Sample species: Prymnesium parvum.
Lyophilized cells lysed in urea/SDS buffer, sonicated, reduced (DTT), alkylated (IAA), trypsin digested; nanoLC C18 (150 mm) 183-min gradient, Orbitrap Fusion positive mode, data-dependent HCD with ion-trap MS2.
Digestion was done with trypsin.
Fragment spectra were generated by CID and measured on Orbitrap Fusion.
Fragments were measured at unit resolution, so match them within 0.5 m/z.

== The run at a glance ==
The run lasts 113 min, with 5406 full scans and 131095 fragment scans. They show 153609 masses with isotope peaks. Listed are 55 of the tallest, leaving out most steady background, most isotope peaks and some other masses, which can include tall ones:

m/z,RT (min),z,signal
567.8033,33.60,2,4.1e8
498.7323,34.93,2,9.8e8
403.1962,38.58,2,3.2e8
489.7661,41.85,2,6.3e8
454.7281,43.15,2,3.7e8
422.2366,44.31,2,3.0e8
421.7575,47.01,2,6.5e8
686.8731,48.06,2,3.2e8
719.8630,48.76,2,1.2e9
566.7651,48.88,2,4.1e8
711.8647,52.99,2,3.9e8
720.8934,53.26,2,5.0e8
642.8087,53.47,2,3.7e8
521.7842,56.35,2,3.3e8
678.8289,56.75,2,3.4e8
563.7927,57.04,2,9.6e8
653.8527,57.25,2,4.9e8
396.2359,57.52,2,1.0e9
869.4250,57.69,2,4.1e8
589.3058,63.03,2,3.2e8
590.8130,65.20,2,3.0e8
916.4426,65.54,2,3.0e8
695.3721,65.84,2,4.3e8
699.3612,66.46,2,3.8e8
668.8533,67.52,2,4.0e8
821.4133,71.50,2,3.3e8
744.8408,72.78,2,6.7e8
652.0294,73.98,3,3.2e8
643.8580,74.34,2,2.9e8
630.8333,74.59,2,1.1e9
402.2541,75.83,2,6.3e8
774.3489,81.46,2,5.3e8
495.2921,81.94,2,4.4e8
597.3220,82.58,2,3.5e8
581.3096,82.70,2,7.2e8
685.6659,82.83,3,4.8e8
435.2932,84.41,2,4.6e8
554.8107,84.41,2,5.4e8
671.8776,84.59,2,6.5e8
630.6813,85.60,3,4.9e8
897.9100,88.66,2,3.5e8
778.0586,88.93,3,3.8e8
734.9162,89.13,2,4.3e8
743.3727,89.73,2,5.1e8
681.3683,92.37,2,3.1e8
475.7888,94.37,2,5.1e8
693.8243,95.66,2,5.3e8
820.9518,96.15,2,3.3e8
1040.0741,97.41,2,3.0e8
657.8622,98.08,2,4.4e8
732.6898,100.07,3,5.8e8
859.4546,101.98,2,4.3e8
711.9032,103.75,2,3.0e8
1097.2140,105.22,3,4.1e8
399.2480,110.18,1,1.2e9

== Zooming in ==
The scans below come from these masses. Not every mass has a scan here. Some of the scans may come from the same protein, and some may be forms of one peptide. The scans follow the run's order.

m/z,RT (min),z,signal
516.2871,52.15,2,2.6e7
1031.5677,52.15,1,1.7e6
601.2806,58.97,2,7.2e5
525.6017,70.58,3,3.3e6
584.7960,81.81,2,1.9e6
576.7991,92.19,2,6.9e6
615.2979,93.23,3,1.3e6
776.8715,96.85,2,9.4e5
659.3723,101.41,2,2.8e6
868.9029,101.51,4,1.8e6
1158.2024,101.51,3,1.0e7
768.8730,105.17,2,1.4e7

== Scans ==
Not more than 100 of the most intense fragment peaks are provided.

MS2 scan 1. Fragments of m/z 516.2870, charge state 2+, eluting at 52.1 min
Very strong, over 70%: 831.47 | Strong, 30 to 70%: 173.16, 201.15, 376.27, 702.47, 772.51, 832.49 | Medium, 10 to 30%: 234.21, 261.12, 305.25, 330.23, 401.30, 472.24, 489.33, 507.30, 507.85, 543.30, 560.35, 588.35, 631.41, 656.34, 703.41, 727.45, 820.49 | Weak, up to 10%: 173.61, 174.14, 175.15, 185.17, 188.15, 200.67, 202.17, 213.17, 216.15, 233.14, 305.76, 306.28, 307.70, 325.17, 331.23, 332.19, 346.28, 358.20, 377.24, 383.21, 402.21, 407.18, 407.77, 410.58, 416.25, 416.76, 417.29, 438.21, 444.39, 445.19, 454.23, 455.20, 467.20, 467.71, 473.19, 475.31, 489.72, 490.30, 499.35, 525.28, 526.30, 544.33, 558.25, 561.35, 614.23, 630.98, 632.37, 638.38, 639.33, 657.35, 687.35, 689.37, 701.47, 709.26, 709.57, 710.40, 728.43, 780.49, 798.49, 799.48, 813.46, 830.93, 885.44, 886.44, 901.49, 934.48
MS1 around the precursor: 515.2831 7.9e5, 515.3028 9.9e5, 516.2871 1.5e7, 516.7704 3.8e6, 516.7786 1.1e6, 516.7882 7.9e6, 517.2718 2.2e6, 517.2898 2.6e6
Possible peptides:
  SIEAAAIAASK | very high
Protein: Uncharacterized protein (AB1Y20_008381, A0AB34IT27)
Annotation:
y2 +SK 234.21
y3 +A 305.25
y4 +A 376.27
y5 +I 489.33
y6 +A 560.35
y7 +A 631.41
y8 +A 702.47
y9 +E 831.47
y9²⁺ 416.25
b2 +SI 201.15
b3 +E 330.23
b4 +A 401.30
b5 +A 472.24
b6 +A 543.30
b7 +I 656.34
b8 +A 727.45
b9 +A 798.49
b10 +S 885.44
y4-H2O 358.20
b4-H2O 383.21
b5-H2O 454.23
b6-H2O 525.28
b7-H2O 638.38
a2 173.16
precursor-H2O²⁺ 507.30
y4 M+1 377.24
b4 M+1 402.21
b5-H2O M+1 455.20
b5 M+1 473.19
b6-H2O M+1 526.30
b6 M+1 544.33
y6 M+1 561.35
y7 M+1 632.37
b7-H2O M+1 639.33
b7 M+1 657.35
y8 M+1 703.41
b8 M+1 728.43
b9 M+1 799.48
y9 M+1 832.49

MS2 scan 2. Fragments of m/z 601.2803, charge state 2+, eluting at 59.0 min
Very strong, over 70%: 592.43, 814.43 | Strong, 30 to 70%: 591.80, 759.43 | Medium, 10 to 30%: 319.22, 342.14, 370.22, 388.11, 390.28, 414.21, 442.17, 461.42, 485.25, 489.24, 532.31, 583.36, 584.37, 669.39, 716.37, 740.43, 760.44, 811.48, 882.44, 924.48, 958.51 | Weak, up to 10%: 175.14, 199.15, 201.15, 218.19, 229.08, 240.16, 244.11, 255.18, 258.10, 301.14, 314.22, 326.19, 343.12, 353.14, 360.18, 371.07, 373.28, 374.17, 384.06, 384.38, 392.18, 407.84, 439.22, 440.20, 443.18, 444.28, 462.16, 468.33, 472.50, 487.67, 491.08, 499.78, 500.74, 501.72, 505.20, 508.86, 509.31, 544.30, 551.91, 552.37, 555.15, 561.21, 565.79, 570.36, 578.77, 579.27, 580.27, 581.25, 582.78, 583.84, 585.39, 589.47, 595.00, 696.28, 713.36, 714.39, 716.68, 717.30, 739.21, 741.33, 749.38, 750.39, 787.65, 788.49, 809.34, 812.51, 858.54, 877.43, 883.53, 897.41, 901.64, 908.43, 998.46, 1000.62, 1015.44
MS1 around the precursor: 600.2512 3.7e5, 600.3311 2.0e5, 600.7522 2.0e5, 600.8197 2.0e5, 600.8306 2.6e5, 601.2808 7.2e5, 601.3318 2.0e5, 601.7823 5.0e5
Possible peptides:
  WGGSPLDDAQR | very high
Protein: Protein kinase domain-containing protein (AB1Y20_001510, A0AB34K8E3)
Annotation:
y1 +R 175.14
y3 +AQ 374.17
y4 +D 489.24
y7 +PLD 814.43
y9 +GS 958.51
y10 +G 1015.44
b2 +WG 244.11
b3 +G 301.14
b4 +S 388.11
b5 +P 485.25
b7 +LD 713.36
y10-NH3 998.46
b4-H2O 370.22
a4 360.18
a6 570.36
precursor-H2O²⁺ 592.43

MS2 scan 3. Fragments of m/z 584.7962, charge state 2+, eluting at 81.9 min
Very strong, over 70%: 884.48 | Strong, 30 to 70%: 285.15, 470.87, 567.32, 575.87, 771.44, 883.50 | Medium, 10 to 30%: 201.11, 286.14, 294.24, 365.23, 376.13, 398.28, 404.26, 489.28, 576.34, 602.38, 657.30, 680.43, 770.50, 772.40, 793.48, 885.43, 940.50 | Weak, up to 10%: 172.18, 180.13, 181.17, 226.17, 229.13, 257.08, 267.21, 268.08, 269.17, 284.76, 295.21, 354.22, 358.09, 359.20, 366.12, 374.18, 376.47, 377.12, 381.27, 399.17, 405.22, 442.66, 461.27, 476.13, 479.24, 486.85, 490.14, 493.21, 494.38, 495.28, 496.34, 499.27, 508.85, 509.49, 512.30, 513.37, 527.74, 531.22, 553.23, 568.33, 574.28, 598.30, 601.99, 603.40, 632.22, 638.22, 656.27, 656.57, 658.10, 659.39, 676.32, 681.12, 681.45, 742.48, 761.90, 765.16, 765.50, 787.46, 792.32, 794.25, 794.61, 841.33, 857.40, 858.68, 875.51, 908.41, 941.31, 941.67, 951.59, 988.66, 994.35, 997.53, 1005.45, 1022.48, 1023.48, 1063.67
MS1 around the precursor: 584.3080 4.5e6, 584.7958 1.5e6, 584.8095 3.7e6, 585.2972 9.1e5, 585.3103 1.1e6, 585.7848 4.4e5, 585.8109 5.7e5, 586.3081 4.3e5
Possible peptides:
  DIM[Oxidation]ILYDAAK | very high
Protein: Uncharacterized protein (AB1Y20_008381, A0AB34IT27)
Annotation:
y4 404.26
y5 +Y 567.32
y6 +L 680.43
y7 +I 793.48
y8 +M[Oxidation] 940.50
y8²⁺ 470.87
b2 +DI 229.13
b3 +M[Oxidation] 376.13
b4 +I 489.28
b5 +L 602.38
b6 +Y 765.50
b8 +DA 951.59
b9 +A 1022.48
b3-H2O 358.09
a4 461.27
a2 or y2-NH3 201.11
precursor-H2O²⁺ 575.87
y4 M+1 405.22
b4 M+1 490.14
y5 M+1 568.33
b5 M+1 603.40
y8 M+1 941.31
b9 M+1 1023.48

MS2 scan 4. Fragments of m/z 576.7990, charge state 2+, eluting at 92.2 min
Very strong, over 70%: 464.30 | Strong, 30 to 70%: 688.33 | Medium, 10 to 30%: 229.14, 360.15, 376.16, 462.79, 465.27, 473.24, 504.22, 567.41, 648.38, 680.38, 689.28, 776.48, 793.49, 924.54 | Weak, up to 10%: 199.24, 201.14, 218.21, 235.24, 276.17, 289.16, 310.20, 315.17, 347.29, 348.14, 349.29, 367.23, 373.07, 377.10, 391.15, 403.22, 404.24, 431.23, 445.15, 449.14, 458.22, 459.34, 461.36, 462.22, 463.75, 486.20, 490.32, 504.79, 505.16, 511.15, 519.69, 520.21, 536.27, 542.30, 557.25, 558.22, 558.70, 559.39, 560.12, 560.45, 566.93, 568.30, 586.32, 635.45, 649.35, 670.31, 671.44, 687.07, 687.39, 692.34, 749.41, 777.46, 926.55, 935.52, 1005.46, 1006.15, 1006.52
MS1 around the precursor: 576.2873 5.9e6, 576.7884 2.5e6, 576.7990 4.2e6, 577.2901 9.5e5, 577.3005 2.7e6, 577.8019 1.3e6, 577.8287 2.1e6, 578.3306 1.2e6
Compared with scan 3, the neutral mass is about 15.99 Da lighter. Recurring here: scan 3's b2, y4, y5, y6 and y7. Moved by the same mass: that scan's b3 to 360.15, b4 to 473.24, b5 to 586.32, b6 to 749.41, b9 to 1006.52.
Possible peptides:
  DIMILYDAAK | very high
Protein: Uncharacterized protein (AB1Y20_008381, A0AB34IT27)
Annotation:
y4 404.24
y5 +Y 567.41
y6 +L 680.38
y7 +I 793.49
y8 +M 924.54
y8²⁺ 462.79
b2 +DI 229.14
b3 +M 360.15
b4 +I 473.24
b5 +L 586.32
b6 +Y 749.41
b9 +DAA 1006.52
y7-NH3 776.48
a2 or y2-NH3 201.14
y7-NH3 M+1 777.46

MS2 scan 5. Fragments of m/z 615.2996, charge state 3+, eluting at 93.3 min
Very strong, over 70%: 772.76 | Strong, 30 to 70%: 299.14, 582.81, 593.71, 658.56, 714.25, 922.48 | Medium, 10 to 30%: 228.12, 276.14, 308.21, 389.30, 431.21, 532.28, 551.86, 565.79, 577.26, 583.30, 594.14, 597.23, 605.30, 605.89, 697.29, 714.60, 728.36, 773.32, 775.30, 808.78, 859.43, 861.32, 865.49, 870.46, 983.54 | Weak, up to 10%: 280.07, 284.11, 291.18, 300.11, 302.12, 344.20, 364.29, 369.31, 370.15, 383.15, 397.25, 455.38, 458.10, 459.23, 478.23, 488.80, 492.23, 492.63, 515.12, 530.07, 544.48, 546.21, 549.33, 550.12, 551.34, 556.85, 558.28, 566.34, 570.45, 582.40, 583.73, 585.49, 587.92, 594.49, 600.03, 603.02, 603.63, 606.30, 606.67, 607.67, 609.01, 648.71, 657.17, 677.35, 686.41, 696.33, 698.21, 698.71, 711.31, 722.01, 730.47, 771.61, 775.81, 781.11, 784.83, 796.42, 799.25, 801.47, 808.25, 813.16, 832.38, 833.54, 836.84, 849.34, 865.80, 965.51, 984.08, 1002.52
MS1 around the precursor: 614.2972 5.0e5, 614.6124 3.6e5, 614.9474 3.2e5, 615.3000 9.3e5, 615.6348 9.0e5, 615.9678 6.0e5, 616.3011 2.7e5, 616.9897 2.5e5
Possible peptides:
  FKLPTAPDLFGSM[Oxidation]EM[Oxidation]K | very high
Protein: Uncharacterized protein (AB1Y20_008381, A0AB34IT27)
Annotation:
y5 657.17
y6 +G 714.25
y7 +F 861.32
y7²⁺ 431.21
y10²⁺ +PDL 593.71
y13²⁺ +PTA 728.36
b2 +FK 276.14
b3 +L 389.30
b6 +PTA 658.56
b8 +PD 870.46
b9 +L 983.54
b9²⁺ 492.23
b10²⁺ +F 565.79
y6-NH3 697.29
y6-NH3 M+1 698.21

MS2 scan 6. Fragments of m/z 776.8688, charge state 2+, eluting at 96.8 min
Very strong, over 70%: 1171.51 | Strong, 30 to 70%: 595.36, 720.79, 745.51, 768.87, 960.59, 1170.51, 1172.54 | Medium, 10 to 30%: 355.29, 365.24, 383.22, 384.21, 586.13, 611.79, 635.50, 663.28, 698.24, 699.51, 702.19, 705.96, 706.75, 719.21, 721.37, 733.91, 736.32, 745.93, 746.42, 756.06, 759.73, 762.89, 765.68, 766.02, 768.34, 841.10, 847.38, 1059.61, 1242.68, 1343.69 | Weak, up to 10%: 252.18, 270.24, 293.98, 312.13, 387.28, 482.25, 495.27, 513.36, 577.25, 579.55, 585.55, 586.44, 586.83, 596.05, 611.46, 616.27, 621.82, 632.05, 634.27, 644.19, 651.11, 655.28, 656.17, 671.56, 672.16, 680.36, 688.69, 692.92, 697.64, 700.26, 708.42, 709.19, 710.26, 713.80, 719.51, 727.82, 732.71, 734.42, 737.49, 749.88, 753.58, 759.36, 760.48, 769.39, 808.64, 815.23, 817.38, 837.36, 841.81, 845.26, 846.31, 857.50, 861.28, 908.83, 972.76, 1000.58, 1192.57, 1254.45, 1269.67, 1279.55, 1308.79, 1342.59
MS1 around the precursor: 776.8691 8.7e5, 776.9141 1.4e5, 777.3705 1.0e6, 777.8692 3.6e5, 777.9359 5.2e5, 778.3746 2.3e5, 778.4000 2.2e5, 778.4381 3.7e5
Possible peptides:
  LPTAPDLFGSMEM[Oxidation]K | low
  LPTAPDLFGSM[Oxidation]EMK | low
Protein: Uncharacterized protein (AB1Y20_008381, A0AB34IT27)
Annotation (best match):
y6 698.24
y7 +F 845.26
y10 +PDL 1170.51
y12 +TA 1342.59
y13²⁺ +P 720.79
b3 +LPT 312.13
b4 +A 383.22
b6 +PD 595.36
b7 +L 708.42
b4-H2O 365.24
b6-H2O 577.25
b8-H2O 837.36
a4 355.29
y2 or b3-H2O 293.98

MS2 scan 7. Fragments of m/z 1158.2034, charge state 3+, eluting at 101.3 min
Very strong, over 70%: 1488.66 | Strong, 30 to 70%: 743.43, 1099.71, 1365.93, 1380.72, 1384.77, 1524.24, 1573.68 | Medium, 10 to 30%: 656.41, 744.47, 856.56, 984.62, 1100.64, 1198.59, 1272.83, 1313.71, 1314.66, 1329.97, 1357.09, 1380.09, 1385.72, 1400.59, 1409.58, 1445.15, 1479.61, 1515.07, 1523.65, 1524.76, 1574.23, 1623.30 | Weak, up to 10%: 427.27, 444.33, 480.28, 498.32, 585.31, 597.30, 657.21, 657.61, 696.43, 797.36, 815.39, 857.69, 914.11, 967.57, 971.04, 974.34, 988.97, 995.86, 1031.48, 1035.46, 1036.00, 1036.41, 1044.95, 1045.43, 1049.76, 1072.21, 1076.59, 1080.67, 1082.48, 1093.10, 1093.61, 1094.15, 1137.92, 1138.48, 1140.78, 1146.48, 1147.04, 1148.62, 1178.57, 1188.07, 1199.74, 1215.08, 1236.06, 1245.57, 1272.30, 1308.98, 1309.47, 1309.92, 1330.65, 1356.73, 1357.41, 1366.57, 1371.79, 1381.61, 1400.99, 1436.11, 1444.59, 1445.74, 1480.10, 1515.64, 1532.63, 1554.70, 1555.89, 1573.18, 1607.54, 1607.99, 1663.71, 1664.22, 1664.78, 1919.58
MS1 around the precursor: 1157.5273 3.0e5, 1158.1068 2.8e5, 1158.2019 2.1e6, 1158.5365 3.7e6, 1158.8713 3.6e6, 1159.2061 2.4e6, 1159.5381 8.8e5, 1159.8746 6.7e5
Possible peptides:
  EVVVASETDDDQDEDRDGIADVDQISPDALLK | very high
Protein: Uncharacterized protein (AB1Y20_008381, A0AB34IT27)
Annotation:
y4 444.33
y6 +PD 656.41
y7 +S 743.43
y8 +I 856.56
y9 +Q 984.62
y10 +D 1099.71
y11 +V 1198.59
y12 +D 1313.71
y13 +A 1384.77
y18²⁺ 971.04
y20²⁺ +DE 1093.10
y23²⁺ +DDQ 1272.30
y24²⁺ +D 1329.97
y25²⁺ +T 1380.09
y26²⁺ +E 1445.15
y27²⁺ +S 1488.66
y28²⁺ +A 1523.65
y29²⁺ +V 1573.68
b5 498.32
b6 +S 585.31
b8 +ET 815.39
b14 1532.63
b19²⁺ 1044.95
b20²⁺ +A 1080.67
b21²⁺ +D 1137.92
b24²⁺ +VDQ 1308.98
b25²⁺ +I 1365.93
b26²⁺ +S 1409.58
y9-NH3 967.57
b5-H2O 480.28
b7-H2O 696.43
b8-H2O 797.36
b22-H2O²⁺ 1178.57
b23-H2O²⁺ 1236.06
b25-NH3²⁺ or b25-H2O²⁺ 1357.09
b26-NH3²⁺ or b26-H2O²⁺ 1400.59
y7 M+1 744.47
y8 M+1 857.69
y10 M+1 1100.64
y11 M+1 1199.74
y12 M+1 1314.66
y13 M+1 1385.72

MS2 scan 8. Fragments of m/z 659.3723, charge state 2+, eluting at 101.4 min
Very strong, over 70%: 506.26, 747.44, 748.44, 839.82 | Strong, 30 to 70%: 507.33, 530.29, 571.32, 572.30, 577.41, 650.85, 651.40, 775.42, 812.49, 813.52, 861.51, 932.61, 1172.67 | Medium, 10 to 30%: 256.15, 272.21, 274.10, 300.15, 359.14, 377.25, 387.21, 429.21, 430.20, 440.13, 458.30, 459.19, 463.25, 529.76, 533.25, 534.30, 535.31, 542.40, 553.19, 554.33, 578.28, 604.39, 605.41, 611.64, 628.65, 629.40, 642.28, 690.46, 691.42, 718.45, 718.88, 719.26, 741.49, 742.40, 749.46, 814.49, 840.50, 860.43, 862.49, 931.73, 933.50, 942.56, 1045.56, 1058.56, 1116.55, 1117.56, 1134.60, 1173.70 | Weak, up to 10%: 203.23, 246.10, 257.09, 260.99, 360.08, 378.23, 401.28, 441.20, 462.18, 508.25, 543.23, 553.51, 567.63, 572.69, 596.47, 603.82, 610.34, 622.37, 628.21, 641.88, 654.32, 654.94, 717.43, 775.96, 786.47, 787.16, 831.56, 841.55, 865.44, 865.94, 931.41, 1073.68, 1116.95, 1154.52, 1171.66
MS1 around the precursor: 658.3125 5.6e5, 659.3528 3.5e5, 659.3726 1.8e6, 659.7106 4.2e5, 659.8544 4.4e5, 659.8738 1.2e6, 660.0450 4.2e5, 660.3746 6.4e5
Possible peptides:
  TTAIALGIAEMVK | very high
Protein: Uncharacterized protein (AB1Y20_008381, A0AB34IT27)
Annotation:
y3 +MVK 377.25
y4 +E 506.26
y5 +A 577.41
y6 +I 690.46
y7 +G 747.44
y8 +L 860.43
y9 +A 931.41
b2 +TT 203.23
b3 +A 274.10
b4 +I 387.21
b5 +A 458.30
b6 +L 571.32
b8 +GI 741.49
b9 +A 812.49
b12 +EMV 1171.66
b3-H2O 256.15
b7-H2O 610.34
precursor-H2O²⁺ 650.85

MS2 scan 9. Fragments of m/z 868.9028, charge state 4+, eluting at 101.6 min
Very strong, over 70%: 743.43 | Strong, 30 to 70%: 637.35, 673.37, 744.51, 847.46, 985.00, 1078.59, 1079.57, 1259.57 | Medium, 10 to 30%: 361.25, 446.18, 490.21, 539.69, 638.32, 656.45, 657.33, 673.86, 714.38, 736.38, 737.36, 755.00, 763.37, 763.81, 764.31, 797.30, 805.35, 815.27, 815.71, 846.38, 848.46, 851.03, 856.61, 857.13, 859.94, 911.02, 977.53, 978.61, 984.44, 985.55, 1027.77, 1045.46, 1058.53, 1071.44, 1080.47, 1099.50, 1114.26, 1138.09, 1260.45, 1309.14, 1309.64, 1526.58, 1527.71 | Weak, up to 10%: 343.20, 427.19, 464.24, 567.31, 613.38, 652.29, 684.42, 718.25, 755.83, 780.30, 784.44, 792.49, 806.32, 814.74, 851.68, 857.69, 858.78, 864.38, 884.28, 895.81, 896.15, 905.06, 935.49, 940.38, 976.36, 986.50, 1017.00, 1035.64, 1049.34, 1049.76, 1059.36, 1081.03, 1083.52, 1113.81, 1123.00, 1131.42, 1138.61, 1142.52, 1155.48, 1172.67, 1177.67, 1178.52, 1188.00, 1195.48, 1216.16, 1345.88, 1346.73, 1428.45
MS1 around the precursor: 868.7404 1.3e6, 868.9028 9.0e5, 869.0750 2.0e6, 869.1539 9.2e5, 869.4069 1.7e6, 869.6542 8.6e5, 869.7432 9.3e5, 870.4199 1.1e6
The same neutral mass as scan 7, at another charge and at about the same time. Recurring here: that scan's b21²⁺, b24²⁺, y6, y7, y8, y9 and y10.
Possible peptides:
  EVVVASETDDDQDEDRDGIADVDQISPDALLK | high
Protein: Uncharacterized protein (AB1Y20_008381, A0AB34IT27)
Annotation:
y6 656.45
y7 +S 743.43
y8 +I 856.61
y9 +Q 984.44
y10 +D 1099.50
y19²⁺ 1035.64
y29³⁺ 1049.34
b4 427.19
b7 +ASE 714.38
b10 +TDD 1045.46
b21²⁺ 1138.09
b24²⁺ +VDQ 1309.14
b6-H2O 567.31
b11-H2O 1142.52
y6 M+1 657.33
y7 M+1 744.51

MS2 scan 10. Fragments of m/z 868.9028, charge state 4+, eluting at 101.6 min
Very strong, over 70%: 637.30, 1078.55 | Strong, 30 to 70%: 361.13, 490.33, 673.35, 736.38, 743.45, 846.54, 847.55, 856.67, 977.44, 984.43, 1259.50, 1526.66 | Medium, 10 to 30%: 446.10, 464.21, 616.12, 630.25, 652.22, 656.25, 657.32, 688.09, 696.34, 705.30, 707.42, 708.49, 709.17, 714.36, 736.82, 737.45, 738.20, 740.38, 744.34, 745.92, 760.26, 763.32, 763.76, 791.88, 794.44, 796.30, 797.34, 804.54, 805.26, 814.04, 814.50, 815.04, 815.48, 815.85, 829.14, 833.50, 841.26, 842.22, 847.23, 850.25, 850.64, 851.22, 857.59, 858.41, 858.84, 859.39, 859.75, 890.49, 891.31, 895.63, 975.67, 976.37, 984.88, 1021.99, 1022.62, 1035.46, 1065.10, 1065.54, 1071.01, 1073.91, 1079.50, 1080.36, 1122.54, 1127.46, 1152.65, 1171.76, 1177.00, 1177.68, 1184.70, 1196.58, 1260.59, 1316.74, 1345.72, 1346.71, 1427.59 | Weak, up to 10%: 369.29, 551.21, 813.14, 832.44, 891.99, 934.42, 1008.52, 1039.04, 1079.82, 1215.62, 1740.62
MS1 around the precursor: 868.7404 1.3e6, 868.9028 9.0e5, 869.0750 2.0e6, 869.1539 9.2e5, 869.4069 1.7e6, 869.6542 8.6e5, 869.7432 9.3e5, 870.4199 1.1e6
Same precursor as scan 9 and at about the same time. The peaks in common include scan 9's b7, y6, y7, y8, y9 and y19²⁺.
Possible peptides:
  EVVVASETDDDQDEDRDGIADVDQISPDALLK | high
Protein: Uncharacterized protein (AB1Y20_008381, A0AB34IT27)
Annotation:
y6 656.25
y7 +S 743.45
y8 +I 856.67
y9 +Q 984.43
y19²⁺ 1035.46
b7 714.36
b8 +T 815.48
b7-H2O 696.34
b8-H2O 797.34
y7 M+1 744.34
y8 M+1 857.59

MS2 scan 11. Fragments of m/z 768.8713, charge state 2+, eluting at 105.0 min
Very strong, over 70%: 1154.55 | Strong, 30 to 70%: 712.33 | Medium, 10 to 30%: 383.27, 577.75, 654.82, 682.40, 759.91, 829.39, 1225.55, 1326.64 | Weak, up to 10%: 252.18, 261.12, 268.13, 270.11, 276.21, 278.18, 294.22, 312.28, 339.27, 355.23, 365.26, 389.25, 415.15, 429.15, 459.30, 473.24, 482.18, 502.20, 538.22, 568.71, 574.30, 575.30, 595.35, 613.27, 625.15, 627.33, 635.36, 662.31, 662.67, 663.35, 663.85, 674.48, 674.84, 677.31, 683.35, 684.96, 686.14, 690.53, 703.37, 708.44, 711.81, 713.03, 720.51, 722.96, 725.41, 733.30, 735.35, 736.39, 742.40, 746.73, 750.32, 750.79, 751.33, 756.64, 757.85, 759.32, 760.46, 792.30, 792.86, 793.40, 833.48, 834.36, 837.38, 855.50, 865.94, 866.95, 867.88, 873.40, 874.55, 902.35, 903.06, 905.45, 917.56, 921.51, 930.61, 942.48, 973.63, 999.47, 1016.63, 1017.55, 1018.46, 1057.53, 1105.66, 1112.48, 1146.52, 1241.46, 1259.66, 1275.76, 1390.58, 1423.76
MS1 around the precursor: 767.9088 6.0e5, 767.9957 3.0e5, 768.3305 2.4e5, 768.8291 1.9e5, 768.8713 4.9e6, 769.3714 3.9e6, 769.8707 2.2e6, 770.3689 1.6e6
Possible peptides:
  LPTAPDLFGSMEMK | very high
Protein: Uncharacterized protein (AB1Y20_008381, A0AB34IT27)
Annotation:
y2 +MK 278.18
y4 +ME 538.22
y6 +GS 682.40
y7 +F 829.39
y8 +L 942.48
y9 +D 1057.53
y10 +P 1154.55
y10²⁺ 577.75
y11 +A 1225.55
y11²⁺ 613.27
y12 +T 1326.64
y12²⁺ 663.85
y13²⁺ +P 712.33
b3 +LPT 312.28
b4 +A 383.27
b6 +PD 595.35
b7 +L 708.44
b8 +F 855.50
b12 1259.66
b13 +M 1390.58
y12-H2O²⁺ 654.82
y13-H2O²⁺ 703.37
b3-H2O 294.22
b4-H2O 365.26
a4 355.23
precursor-H2O²⁺ 759.91
y6 M+1 683.35

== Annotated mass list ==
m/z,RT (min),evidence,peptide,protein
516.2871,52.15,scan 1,SIEAAAIAASK,Uncharacterized protein (A0AB34IT27)
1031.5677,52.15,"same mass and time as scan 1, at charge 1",SIEAAAIAASK,Uncharacterized protein (A0AB34IT27)
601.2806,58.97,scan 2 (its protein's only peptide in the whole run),WGGSPLDDAQR,Protein kinase domain-containing protein (A0AB34K8E3) (rests on one peptide)
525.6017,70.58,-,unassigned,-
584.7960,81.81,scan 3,DIM[Oxidation]ILYDAAK,Uncharacterized protein (A0AB34IT27)
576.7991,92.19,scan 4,DIMILYDAAK,Uncharacterized protein (A0AB34IT27)
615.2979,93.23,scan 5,FKLPTAPDLFGSM[Oxidation]EM[Oxidation]K,Uncharacterized protein (A0AB34IT27)
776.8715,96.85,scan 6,LPTAPDLFGSMEM[Oxidation]K (site uncertain),Uncharacterized protein (A0AB34IT27)
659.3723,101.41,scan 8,TTAIALGIAEMVK,Uncharacterized protein (A0AB34IT27)
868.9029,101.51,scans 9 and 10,EVVVASETDDDQDEDRDGIADVDQISPDALLK,Uncharacterized protein (A0AB34IT27)
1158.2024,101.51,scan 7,EVVVASETDDDQDEDRDGIADVDQISPDALLK,Uncharacterized protein (A0AB34IT27)
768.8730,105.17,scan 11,LPTAPDLFGSMEMK,Uncharacterized protein (A0AB34IT27)

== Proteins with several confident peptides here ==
- Scans 1, 3, 4, 5, 6, 7, 8, 9, 10 and 11: 6 peptides of Uncharacterized protein (AB1Y20_008381, A0AB34IT27). These scans cover residues 7-22, 39-49, 134-175 and 216-228 of its 378 residues.